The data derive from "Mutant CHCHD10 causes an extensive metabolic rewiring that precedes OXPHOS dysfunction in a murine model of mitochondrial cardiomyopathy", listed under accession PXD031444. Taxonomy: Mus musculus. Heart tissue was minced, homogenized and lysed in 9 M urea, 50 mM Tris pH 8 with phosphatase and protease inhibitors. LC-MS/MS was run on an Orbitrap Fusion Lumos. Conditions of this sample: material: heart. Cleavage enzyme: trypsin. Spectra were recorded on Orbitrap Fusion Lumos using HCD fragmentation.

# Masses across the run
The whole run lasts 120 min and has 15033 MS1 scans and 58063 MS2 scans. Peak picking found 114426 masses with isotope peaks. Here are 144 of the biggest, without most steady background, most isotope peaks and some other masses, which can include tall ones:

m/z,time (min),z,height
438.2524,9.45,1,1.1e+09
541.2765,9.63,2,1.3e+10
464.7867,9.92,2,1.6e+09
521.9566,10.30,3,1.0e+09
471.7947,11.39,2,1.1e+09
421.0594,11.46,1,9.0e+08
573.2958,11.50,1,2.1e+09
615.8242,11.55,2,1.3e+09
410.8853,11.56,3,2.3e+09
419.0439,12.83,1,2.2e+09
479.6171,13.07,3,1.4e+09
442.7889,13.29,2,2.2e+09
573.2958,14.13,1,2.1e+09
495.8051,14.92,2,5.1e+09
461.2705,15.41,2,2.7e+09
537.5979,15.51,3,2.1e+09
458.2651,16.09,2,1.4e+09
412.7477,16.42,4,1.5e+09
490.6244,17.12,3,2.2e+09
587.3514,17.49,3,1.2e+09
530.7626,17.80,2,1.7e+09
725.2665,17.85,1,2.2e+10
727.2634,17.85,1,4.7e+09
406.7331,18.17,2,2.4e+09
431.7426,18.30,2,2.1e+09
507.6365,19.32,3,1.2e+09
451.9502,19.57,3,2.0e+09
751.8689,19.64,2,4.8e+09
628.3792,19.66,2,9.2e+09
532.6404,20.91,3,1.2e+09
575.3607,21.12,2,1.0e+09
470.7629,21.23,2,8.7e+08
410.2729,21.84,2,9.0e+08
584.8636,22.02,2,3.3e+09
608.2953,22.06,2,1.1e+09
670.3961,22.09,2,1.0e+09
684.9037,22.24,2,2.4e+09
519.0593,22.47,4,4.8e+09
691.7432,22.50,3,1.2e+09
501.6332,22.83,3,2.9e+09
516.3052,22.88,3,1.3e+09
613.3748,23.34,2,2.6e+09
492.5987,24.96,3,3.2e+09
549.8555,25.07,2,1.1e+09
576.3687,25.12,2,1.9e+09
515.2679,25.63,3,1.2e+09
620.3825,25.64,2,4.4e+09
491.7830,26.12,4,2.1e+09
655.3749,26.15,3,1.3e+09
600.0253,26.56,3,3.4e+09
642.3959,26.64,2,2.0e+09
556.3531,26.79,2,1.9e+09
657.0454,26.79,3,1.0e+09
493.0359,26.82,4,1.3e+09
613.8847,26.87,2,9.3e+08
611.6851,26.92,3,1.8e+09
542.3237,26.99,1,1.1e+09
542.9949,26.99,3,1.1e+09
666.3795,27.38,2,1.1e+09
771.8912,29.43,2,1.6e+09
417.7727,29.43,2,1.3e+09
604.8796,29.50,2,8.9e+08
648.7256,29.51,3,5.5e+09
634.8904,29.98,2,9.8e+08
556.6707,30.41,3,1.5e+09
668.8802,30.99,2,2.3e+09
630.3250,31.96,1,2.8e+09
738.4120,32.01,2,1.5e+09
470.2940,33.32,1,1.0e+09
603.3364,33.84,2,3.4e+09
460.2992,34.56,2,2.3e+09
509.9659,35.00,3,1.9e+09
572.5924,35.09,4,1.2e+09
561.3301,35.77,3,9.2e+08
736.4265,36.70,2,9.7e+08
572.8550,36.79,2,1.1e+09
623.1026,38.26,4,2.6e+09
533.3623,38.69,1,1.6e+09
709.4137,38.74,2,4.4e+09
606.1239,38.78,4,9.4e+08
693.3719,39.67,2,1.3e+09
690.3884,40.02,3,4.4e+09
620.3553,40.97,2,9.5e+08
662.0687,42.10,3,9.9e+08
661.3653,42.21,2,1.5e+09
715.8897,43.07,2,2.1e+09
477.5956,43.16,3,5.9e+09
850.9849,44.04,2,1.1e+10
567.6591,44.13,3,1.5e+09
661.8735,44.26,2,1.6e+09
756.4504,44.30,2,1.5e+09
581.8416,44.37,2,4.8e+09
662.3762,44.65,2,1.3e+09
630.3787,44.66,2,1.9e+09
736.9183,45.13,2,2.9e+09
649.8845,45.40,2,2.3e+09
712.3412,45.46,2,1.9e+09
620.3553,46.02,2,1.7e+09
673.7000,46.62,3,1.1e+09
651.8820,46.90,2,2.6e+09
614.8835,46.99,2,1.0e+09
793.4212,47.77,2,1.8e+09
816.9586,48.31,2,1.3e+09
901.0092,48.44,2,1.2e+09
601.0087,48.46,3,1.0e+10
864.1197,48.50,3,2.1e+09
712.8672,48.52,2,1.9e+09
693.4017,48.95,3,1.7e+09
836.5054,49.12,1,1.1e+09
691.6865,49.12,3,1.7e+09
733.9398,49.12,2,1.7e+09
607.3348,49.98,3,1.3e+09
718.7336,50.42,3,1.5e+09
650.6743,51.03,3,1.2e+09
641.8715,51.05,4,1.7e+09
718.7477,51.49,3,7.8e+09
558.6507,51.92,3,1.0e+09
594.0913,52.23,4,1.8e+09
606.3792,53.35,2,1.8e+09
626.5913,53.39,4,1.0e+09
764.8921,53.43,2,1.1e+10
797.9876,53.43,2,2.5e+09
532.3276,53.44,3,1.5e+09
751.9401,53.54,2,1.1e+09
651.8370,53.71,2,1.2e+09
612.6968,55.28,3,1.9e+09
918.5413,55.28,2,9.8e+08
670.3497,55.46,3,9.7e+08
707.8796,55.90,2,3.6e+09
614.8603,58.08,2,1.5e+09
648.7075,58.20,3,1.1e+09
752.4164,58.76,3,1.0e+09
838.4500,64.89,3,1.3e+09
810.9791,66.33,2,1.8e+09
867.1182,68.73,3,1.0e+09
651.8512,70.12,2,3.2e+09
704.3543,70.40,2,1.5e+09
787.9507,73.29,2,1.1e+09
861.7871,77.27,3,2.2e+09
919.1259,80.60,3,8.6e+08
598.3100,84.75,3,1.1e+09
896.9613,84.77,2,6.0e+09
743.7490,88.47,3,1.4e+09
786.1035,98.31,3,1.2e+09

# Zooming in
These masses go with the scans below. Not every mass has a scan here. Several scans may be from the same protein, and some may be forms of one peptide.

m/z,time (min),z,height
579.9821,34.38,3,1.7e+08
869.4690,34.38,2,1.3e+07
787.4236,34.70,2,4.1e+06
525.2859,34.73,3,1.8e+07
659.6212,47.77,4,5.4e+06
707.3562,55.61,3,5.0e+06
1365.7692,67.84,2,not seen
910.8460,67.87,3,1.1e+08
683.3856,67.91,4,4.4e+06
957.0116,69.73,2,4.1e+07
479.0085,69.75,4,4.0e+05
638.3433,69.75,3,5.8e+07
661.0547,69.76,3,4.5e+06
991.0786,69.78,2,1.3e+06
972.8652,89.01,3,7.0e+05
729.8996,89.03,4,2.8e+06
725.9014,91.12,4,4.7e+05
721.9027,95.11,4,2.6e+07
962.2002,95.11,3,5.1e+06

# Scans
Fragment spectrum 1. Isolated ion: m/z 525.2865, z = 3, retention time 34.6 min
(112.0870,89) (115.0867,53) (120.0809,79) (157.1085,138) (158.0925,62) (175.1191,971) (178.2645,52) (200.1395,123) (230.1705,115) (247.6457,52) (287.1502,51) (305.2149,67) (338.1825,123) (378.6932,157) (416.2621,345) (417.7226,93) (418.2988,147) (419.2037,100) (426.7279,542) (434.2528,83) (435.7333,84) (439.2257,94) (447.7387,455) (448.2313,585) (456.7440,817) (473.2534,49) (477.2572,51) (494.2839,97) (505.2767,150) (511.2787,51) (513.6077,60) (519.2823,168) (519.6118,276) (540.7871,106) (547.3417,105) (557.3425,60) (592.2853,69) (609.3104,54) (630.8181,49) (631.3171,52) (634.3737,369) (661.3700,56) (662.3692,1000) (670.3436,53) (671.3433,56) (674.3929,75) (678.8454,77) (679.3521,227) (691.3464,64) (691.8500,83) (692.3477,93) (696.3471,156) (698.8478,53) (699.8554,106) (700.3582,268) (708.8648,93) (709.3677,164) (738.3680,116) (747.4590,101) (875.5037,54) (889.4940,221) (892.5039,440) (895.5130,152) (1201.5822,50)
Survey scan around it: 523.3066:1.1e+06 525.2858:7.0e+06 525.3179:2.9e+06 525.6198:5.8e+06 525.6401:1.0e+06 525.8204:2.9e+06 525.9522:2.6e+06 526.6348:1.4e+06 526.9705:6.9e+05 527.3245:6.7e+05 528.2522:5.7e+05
What each peak is: 175.1191 y1 | 494.2839 y3 | 247.6457 y3++ | 609.3104 y4 | 456.7440 y6++ | 418.2988 b1 | 547.3417 b2 | 662.3692 b3 | 540.7871 b6++ | 157.1085 y1-H2O | 158.0925 y1-NH3 | 477.2572 y3-NH3 | 592.2853 y4-NH3 | 447.7387 y6-H2O++ | 448.2313 y6-NH3++ | 691.8500 b8-NH3++ | 634.3737 a3 | 519.2823 parent-H2O+++ | 519.6118 parent-NH3+++ | 419.2037 int. DFR | 112.0870 R-NH3 immonium | 120.0809 F immonium | 305.2149 cleaved tag | 692.3477 b8-NH3++ iso1
Likeliest peptide: [+304.2071]-LEDFRDYRR [very strong, 99%]

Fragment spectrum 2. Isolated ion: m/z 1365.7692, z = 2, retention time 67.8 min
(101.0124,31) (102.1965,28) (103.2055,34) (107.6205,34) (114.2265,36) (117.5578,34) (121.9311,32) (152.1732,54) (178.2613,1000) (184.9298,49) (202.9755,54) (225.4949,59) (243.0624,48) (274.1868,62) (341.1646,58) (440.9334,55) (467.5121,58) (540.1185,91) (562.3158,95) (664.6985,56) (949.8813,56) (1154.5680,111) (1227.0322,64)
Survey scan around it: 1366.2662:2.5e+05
What each peak is: 274.1868 y2 | 1154.5680 y10 | 562.3158 b2
Likeliest peptide: [+304.2071]-EQILLQK[+304.2071]DYESASLTEVR [weak, 60%]

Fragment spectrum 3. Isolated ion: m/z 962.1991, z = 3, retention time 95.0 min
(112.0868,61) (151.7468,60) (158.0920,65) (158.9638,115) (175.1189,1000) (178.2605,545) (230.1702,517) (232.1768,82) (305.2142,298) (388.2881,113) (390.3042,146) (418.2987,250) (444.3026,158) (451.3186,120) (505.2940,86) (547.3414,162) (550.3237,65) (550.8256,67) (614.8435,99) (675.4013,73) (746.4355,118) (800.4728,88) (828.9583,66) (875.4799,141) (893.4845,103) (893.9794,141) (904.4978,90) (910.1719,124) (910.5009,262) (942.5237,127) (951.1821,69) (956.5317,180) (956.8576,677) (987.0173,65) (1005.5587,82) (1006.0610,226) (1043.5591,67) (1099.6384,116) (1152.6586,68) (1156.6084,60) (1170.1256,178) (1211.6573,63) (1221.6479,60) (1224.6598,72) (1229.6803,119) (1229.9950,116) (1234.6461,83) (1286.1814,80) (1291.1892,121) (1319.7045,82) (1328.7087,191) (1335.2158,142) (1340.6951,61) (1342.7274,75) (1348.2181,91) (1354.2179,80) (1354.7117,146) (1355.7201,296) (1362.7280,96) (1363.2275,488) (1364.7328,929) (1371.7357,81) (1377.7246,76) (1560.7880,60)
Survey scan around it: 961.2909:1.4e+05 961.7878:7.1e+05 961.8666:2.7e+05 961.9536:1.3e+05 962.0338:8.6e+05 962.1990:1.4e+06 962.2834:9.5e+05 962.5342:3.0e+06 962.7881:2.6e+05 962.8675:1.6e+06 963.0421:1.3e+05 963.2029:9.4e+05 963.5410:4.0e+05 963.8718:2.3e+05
What each peak is: 175.1189 y1 | 444.3026 y3 | 800.4728 y6 | 1099.6384 y8 | 550.3237 y8++ | 614.8435 y9++ | 1005.5587 y13++ | 418.2987 b1 | 547.3414 b2 | 675.4013 b3 | 746.4355 b4 | 875.4799 b5 | 828.9583 b9++ | 893.4845 b10++ | 158.0920 y1-NH3 | 1211.6573 y9-NH3 | 1340.6951 y10-NH3 | 1560.7880 y12-NH3 | 390.3042 a1 | 956.5317 parent-NH3+++ | 112.0868 R-NH3 immonium | 305.2142 cleaved tag | 550.8256 y8++ iso1 | 893.9794 b10++ iso1
Likeliest peptide: [+304.2071]-LEQAEK[+304.2071]GYEEWLLNEIRR [very strong, 99%]

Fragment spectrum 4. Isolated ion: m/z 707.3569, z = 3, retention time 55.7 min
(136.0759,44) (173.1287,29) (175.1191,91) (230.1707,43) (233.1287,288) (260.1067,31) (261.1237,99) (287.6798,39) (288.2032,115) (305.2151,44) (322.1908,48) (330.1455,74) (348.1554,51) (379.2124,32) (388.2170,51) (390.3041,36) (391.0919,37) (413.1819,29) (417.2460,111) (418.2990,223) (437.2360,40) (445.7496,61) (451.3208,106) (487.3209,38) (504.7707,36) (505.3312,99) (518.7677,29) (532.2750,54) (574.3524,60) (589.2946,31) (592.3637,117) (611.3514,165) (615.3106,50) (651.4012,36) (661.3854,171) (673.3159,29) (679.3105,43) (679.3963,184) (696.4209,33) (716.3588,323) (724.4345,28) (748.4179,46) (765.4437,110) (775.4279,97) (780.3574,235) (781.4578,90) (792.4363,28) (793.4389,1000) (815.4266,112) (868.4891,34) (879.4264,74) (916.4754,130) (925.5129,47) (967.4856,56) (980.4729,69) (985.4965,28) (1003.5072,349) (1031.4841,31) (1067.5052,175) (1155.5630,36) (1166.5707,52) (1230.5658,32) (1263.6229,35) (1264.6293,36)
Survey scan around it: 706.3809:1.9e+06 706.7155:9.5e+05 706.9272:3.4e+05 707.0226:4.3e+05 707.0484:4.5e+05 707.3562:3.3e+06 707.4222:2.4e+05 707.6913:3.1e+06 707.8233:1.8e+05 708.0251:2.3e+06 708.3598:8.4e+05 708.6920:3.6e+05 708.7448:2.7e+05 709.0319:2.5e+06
What each peak is: 175.1191 y1 | 288.2032 y2 | 417.2460 y3 | 532.2750 y4 | 679.3105 y5 | 780.3574 y6 | 879.4264 y7 | 980.4729 y8 | 1067.5052 y9 | 1230.5658 y10 | 418.2990 b1 | 505.3312 b2 | 592.3637 b3 | 679.3963 b4 | 793.4389 b5 | 615.3106 y5-CH4SO | 716.3588 y6-CH4SO | 815.4266 y7-CH4SO | 916.4754 y8-CH4SO | 1003.5072 y9-CH4SO | 1166.5707 y10-CH4SO | 1263.6229 y11-CH4SO | 487.3209 b2-H2O | 574.3524 b3-H2O | 661.3854 b4-H2O | 775.4279 b5-H2O | 390.3041 a1 | 651.4012 a4 | 765.4437 a5 | 233.1287 int. PY-CO | 261.1237 int. PY | 330.1455 int. PYS-H2O | 348.1554 int. PYS | 136.0759 Y immonium | 305.2151 cleaved tag | 1264.6293 y11-CH4SO iso1
Likeliest peptide: [+304.2071]-ISSSNPYSTVTM[+15.9949]DELR [very strong, 99%]

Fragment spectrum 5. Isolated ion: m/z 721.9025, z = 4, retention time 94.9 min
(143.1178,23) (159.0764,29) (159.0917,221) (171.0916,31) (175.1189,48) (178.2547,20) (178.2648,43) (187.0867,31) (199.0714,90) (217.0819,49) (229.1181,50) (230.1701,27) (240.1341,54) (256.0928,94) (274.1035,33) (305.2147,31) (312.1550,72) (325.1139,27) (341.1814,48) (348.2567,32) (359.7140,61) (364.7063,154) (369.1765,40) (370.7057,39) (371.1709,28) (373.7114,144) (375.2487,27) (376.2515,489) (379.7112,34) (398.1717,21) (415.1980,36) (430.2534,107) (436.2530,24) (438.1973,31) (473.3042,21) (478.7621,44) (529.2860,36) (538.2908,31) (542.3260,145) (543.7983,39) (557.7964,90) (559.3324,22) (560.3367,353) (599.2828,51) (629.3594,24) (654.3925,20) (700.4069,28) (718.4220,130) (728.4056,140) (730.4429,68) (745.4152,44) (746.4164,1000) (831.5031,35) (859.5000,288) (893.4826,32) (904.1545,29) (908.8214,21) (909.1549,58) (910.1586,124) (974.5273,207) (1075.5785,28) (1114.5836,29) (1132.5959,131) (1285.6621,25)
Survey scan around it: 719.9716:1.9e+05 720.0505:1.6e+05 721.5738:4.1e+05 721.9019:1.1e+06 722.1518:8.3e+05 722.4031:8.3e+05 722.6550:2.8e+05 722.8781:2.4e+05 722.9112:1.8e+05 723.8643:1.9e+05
What each peak is: 175.1189 y1 | 654.3925 b6++ | 893.4826 b10++ | 904.1545 b17+++ | 159.0917 W immonium | 305.2147 cleaved tag
Likeliest peptide: [+304.2071]-LEQAEK[+304.2071]GYEEWLLNEIRR [weak, 60%]

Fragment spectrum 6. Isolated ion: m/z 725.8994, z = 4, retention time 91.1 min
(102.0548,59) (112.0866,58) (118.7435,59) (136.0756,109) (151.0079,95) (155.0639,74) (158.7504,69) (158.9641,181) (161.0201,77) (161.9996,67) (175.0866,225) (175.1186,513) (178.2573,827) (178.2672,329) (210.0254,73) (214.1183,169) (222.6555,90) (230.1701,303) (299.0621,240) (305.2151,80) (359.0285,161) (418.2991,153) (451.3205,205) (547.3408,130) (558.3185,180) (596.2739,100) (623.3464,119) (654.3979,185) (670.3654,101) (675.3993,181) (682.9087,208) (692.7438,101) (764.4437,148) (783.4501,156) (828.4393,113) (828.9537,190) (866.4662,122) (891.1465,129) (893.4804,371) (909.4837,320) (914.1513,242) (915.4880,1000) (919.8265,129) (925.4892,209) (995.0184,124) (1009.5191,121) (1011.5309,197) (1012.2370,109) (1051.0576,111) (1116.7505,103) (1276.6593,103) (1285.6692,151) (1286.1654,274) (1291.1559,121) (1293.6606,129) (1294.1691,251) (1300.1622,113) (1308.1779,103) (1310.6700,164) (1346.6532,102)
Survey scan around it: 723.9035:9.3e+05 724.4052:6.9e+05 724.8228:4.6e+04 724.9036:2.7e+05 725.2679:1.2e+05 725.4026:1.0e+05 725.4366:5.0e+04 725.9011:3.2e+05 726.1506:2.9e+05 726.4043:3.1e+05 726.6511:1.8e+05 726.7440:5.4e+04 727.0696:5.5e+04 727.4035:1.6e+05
Relative to scan 3, the neutral mass is about 15.99 Da heavier. The peaks in common include that scan's b1, b2, b3, b9++, b10++ and y1. Shifted by that mass, divided by the ion's charge: that scan's y8++ to 558.3185.
What each peak is: 175.1186 y1 | 222.6555 y3++ | 558.3185 y8++ | 828.4393 y17+++ | 418.2991 b1 | 547.3408 b2 | 675.3993 b3 | 654.3979 b6++ | 682.9087 b7++ | 764.4437 b8++ | 828.9537 b9++ | 893.4804 b10++ | 1051.0576 b12++ | 1285.6692 b16++ | 909.4837 b17+++ | 670.3654 y5-NH3 | 783.4501 y6-NH3 | 102.0548 E immonium | 112.0866 R-NH3 immonium | 136.0756 Y immonium | 305.2151 cleaved tag | 1286.1654 b16++ iso1
Likeliest peptide: [+304.2071]-LEQAEK[+304.2071]GYEEW[+15.9949]LLNEIRR [moderate, 75%]

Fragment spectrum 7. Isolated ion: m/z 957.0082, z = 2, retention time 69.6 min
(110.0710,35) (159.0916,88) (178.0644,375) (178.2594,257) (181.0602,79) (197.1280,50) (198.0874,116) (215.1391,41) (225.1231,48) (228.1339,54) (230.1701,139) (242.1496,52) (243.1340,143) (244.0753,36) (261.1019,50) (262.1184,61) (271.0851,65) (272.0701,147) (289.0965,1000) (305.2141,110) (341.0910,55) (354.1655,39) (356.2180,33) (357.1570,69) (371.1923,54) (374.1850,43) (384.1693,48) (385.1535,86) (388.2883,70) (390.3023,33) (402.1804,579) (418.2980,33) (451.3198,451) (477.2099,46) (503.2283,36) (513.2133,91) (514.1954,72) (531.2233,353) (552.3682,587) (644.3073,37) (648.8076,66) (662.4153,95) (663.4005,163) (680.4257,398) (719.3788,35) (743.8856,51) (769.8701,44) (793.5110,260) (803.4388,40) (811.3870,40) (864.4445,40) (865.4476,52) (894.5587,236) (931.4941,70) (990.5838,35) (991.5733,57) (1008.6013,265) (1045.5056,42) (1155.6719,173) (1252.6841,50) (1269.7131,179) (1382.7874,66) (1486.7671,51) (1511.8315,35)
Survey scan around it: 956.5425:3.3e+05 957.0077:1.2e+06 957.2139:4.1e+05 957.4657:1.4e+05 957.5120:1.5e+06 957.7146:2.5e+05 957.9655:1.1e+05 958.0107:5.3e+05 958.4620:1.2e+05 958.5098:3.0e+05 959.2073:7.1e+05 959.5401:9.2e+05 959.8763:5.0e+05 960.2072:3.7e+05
What each peak is: 451.3198 y1 | 552.3682 y2 | 680.4257 y3 | 793.5110 y4 | 894.5587 y5 | 1008.6013 y6 | 1155.6719 y7 | 1269.7131 y8 | 1382.7874 y9 | 1511.8315 y10 | 289.0965 b2 | 402.1804 b3 | 531.2233 b4 | 644.3073 b5 | 662.4153 y3-H2O | 663.4005 y3-NH3 | 990.5838 y6-H2O | 991.5733 y6-NH3 | 1252.6841 y8-NH3 | 271.0851 b2-H2O | 272.0701 b2-NH3 | 384.1693 b3-H2O | 385.1535 b3-NH3 | 513.2133 b4-H2O | 514.1954 b4-NH3 | 261.1019 a2 | 374.1850 a3 | 503.2283 a4 | 197.1280 int. TL-H2O | 215.1391 int. TL | 225.1231 int. LE-H2O | 228.1339 int. IN | 242.1496 int. QL | 243.1340 int. LE | 262.1184 int. NF | 356.2180 int. LEI | 371.1923 int. QLE | 477.2099 int. NFNT | 305.2141 cleaved tag
Likeliest peptide: C[+57.0215]QLEINFNTLQTK[+304.2071] [very strong, 99%]

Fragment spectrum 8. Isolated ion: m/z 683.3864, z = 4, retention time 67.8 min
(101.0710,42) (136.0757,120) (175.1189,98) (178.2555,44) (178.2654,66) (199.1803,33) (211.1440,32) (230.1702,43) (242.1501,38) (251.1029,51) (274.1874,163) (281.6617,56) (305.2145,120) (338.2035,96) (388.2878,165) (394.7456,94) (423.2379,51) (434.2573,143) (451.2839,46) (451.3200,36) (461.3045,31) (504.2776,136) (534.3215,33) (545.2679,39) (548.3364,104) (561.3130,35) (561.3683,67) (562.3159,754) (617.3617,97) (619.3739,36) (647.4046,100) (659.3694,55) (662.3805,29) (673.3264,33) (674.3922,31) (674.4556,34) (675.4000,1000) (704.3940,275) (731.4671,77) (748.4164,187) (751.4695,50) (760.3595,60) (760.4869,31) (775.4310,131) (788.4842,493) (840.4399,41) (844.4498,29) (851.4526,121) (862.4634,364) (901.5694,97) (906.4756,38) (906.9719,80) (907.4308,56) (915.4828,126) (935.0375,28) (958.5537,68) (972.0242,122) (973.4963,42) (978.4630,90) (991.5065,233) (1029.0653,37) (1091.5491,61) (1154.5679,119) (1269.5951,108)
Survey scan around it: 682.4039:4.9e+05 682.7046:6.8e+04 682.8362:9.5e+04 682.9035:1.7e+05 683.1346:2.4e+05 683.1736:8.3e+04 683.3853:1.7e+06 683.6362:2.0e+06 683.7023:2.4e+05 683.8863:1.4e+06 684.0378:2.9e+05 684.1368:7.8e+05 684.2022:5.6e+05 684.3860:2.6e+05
What each peak is: 175.1189 y1 | 274.1874 y2 | 504.2776 y4 | 617.3617 y5 | 704.3940 y6 | 775.4310 y7 | 862.4634 y8 | 991.5065 y9 | 1154.5679 y10 | 1269.5951 y11 | 851.4526 y12++ | 915.4828 y13++ | 972.0242 y14++ | 434.2573 b1 | 562.3159 b2 | 675.4000 b3 | 788.4842 b4 | 901.5694 b5 | 731.4671 b7++ | 935.0375 b10++ | 844.4498 y8-H2O | 973.4963 y9-H2O | 906.4756 y13-H2O++ | 906.9719 y13-NH3++ | 534.3215 a2 | 647.4046 a3 | 760.4869 a4 | 242.1501 int. QI | 548.3364 int. K[+304.2071]D | 561.3683 int. QK[+304.2071] | 674.4556 int. LQK[+304.2071] | 840.4399 int. K[+304.2071]DYE | 101.0710 Q immonium | 136.0757 Y immonium | 305.2145 cleaved tag
Likeliest peptide: [+304.2071]-EQILLQK[+304.2071]DYESASLTEVR [very strong, 99%]

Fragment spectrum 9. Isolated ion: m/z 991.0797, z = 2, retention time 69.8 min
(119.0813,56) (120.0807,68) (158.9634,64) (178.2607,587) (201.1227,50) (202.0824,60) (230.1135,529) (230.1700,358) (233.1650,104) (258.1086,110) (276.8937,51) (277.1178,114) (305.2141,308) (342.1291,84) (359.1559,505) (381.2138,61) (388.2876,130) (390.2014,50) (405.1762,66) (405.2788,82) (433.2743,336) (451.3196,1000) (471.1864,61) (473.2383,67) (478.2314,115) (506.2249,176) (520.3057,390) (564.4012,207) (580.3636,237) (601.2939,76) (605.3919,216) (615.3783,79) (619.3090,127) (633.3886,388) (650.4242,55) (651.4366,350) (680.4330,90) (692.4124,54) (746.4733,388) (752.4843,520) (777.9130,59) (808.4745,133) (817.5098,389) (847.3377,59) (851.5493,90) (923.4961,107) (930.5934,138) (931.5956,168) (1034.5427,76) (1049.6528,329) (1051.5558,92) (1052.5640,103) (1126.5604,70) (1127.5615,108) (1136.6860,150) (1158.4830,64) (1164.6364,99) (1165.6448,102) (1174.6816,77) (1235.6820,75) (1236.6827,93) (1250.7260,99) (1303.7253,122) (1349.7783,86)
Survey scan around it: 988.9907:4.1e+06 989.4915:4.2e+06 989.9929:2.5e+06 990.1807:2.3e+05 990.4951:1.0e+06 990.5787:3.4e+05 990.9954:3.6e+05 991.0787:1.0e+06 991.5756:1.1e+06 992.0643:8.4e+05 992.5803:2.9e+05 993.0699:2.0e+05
What each peak is: 451.3196 y1 | 580.3636 y2 | 808.4745 y4 | 923.4961 y5 | 1051.5558 y6 | 1164.6364 y7 | 1235.6820 y8 | 433.2743 b1 | 520.3057 b2 | 633.3886 b3 | 746.4733 b4 | 817.5098 b5 | 930.5934 b6 | 1034.5427 y6-NH3 | 615.3783 b3-H2O | 405.2788 a1 | 605.3919 a3 | 305.2141 cleaved tag | 1052.5640 y6 iso1 | 1165.6448 y7 iso1 | 1236.6827 y8 iso1
Likeliest peptide: [+304.2071]-QSILAIQN[+0.9840]EVEK[+304.2071] [very strong, 98%]

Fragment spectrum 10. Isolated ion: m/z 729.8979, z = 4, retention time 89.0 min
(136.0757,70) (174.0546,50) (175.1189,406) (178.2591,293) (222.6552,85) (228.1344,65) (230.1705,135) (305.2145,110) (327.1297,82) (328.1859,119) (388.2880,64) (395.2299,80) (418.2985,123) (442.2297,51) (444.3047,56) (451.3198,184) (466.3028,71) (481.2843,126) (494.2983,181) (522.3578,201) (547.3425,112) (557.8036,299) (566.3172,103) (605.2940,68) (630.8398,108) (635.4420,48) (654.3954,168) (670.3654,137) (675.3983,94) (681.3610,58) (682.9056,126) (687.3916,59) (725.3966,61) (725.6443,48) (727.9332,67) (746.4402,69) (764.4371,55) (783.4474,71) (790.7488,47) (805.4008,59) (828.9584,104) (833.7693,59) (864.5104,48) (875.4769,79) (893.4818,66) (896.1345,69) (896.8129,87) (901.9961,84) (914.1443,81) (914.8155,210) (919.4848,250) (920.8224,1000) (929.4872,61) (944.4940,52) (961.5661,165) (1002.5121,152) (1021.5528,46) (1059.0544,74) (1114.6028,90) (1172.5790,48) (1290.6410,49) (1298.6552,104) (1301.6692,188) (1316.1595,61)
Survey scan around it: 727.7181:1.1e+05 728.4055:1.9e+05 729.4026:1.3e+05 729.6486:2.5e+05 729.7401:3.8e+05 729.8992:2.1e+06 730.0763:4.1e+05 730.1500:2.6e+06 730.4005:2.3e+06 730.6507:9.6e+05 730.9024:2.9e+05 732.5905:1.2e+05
Against scan 3, the neutral mass is about 31.99 Da heavier. Shared peaks include that scan's b2, b3, b4, b5, b9++, b10++, y1 and y3. Moved by the same mass, divided by the ion's charge: scan 3's y8++ to 566.3172, y9++ to 630.8398, y13++ to 1021.5528.
What each peak is: 175.1189 y1 | 444.3047 y3 | 222.6552 y3++ | 687.3916 y5 | 566.3172 y8++ | 630.8398 y9++ | 805.4008 y12++ | 1021.5528 y13++ | 790.7488 y16+++ | 833.7693 y17+++ | 418.2985 b1 | 547.3425 b2 | 675.3983 b3 | 746.4402 b4 | 875.4769 b5 | 654.3954 b6++ | 682.9056 b7++ | 764.4371 b8++ | 828.9584 b9++ | 893.4818 b10++ | 1002.5121 b11++ | 1059.0544 b12++ | 914.8155 b17+++ | 670.3654 y5-NH3 | 783.4474 y6-NH3 | 1114.6028 y8-NH3 | 557.8036 y8-NH3++ | 725.3966 parent-H2O++++ | 725.6443 parent-NH3++++ | 228.1344 int. LN | 136.0757 Y immonium | 305.2145 cleaved tag
Likeliest peptide: [+304.2071]-LEQAEK[+304.2071]GYEEW[+31.9898]LLNEIRR [strong, 90%]

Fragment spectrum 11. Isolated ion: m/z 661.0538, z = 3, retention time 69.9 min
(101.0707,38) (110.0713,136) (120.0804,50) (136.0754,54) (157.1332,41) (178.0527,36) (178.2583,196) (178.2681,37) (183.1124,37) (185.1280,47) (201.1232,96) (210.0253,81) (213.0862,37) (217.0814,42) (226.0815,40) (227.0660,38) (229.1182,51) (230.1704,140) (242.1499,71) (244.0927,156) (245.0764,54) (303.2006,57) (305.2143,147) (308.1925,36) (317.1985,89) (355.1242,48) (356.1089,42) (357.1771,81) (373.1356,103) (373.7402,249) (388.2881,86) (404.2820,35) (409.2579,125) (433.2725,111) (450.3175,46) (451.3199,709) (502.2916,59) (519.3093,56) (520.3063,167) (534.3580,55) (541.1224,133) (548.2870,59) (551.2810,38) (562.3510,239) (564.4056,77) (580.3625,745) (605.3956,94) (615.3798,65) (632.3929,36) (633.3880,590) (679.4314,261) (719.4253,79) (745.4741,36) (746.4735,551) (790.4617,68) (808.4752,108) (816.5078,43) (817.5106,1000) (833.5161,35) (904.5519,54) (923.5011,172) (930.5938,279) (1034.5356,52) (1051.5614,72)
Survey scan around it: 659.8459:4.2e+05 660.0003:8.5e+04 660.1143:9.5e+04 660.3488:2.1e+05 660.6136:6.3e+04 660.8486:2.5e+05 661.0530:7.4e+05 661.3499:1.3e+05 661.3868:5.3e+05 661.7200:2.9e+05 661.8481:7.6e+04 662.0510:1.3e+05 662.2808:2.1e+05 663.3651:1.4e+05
Same neutral mass as scan 9, at another charge and at about the same time. Recurring here: scan 9's b4, b5, b6, y1, y2, y4, y5 and y6.
What each peak is: 451.3199 y1 | 580.3625 y2 | 679.4314 y3 | 808.4752 y4 | 923.5011 y5 | 1051.5614 y6 | 433.2725 b1 | 520.3063 b2 | 633.3880 b3 | 746.4735 b4 | 817.5106 b5 | 930.5938 b6 | 562.3510 y2-H2O | 790.4617 y4-H2O | 1034.5356 y6-NH3 | 502.2916 b2-H2O | 615.3798 b3-H2O | 605.3956 a3 | 157.1332 int. LA-CO | 183.1124 int. SI-H2O | 185.1280 int. LA | 201.1232 int. SI | 217.0814 int. N[+0.9840]E-CO | 227.0660 int. N[+0.9840]E-H2O | 229.1182 int. EV | 242.1499 int. IQ | 244.0927 int. QN[+0.9840] | 245.0764 int. N[+0.9840]E | 355.1242 int. QN[+0.9840]E-H2O | 357.1771 int. IQN[+0.9840] | 373.1356 int. QN[+0.9840]E | 101.0707 Q immonium | 305.2143 cleaved tag
Likeliest peptide: [+304.2071]-QSILAIQN[+0.9840]EVEK[+304.2071] [very strong, 99%]

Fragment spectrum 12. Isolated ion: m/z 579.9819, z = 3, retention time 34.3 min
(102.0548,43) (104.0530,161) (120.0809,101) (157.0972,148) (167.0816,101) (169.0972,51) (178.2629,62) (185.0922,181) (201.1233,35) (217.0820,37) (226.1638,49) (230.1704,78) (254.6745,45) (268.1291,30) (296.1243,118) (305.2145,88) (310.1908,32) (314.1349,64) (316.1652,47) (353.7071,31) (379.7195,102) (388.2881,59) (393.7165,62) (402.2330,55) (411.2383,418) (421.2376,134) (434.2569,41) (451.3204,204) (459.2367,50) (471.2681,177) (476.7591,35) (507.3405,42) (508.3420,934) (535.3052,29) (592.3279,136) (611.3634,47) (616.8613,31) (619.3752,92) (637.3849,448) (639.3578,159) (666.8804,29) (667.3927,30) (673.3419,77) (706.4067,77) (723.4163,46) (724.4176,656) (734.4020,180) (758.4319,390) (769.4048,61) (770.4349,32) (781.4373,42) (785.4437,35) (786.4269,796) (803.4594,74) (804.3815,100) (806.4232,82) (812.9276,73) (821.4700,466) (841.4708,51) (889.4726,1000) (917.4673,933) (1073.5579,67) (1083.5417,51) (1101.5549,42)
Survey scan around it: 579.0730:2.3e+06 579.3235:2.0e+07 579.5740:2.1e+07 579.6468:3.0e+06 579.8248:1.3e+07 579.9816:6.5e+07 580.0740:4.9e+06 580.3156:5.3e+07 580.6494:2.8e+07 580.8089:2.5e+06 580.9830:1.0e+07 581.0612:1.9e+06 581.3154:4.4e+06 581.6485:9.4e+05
What each peak is: 451.3204 y1 | 226.1638 y1++ | 508.3420 y2 | 254.6745 y2++ | 637.3849 y3 | 724.4176 y4 | 821.4700 y5 | 411.2383 y5++ | 476.7591 y6++ | 769.4048 y11++ | 812.9276 y12++ | 201.1233 b2 | 471.2681 b4 | 639.3578 b6 | 786.4269 b7 | 393.7165 b7++ | 917.4673 b8 | 459.2367 b8++ | 1101.5549 b10 | 619.3752 y3-H2O | 310.1908 y3-H2O++ | 706.4067 y4-H2O | 353.7071 y4-H2O++ | 803.4594 y5-H2O | 402.2330 y5-H2O++ | 1083.5417 b10-H2O | 611.3634 a6 | 758.4319 a7 | 889.4726 a8 | 1073.5579 a10 | 157.0972 int. PS-CO | 167.0816 int. PS-H2O | 169.0972 int. PA | 185.0922 int. PS | 217.0820 int. SE | 296.1243 int. PSE-H2O | 314.1349 int. PSE | 316.1652 int. PAF | 102.0548 E immonium | 104.0530 M immonium | 120.0809 F immonium | 305.2145 cleaved tag
Likeliest peptide: ISNRPAFMPSEGK[+304.2071] [very strong, 99%]

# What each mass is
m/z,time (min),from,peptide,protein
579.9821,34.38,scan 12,ISNRPAFMPSEGK[+304.2071],Actn2
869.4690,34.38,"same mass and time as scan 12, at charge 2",ISNRPAFMPSEGK[+304.2071],Actn2
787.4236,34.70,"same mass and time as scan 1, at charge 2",[+304.2071]-LEDFRDYRR,Actn2 (or a close relative)
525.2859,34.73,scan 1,[+304.2071]-LEDFRDYRR,Actn2 (or a close relative)
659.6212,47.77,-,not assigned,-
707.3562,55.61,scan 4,[+304.2071]-ISSSNPYSTVTM[+15.9949]DELR,Actn2
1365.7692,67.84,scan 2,[+304.2071]-EQILLQK[+304.2071]DYESASLTEVR (uncertain),"Actn2, if the peptide is right"
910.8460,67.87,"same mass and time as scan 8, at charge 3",[+304.2071]-EQILLQK[+304.2071]DYESASLTEVR,Actn2
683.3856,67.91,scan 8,[+304.2071]-EQILLQK[+304.2071]DYESASLTEVR,Actn2
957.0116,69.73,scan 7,C[+57.0215]QLEINFNTLQTK[+304.2071],Actn2 (or a close relative)
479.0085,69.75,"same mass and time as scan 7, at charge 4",C[+57.0215]QLEINFNTLQTK[+304.2071],Actn2 (or a close relative)
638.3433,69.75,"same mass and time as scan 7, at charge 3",C[+57.0215]QLEINFNTLQTK[+304.2071],Actn2 (or a close relative)
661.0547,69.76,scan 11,[+304.2071]-QSILAIQN[+0.9840]EVEK[+304.2071],Actn2
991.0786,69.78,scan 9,[+304.2071]-QSILAIQN[+0.9840]EVEK[+304.2071],Actn2
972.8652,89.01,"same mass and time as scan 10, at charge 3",[+304.2071]-LEQAEK[+304.2071]GYEEW[+31.9898]LLNEIRR,Actn2 (or a close relative)
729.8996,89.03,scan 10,[+304.2071]-LEQAEK[+304.2071]GYEEW[+31.9898]LLNEIRR,Actn2 (or a close relative)
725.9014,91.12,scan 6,[+304.2071]-LEQAEK[+304.2071]GYEEW[+15.9949]LLNEIRR (uncertain),"Actn2 (or a close relative), if the peptide is right"
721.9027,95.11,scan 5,[+304.2071]-LEQAEK[+304.2071]GYEEWLLNEIRR (uncertain),"Actn2 (or a close relative), if the peptide is right"
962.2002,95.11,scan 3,[+304.2071]-LEQAEK[+304.2071]GYEEWLLNEIRR,Actn2 (or a close relative)

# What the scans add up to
- Scans 1, 3, 4, 7, 8, 9, 10, 11 and 12: 7 peptides of Alpha-actinin-2 (Actn2, Q9JI91). These scans cover residues 320-328, 339-351, 354-366, 378-395, 421-438, 573-584 and 593-608 of its 894 residues. 3 of the peptides could also come from a close relative. Scans 2, 5 and 6 may belong here too.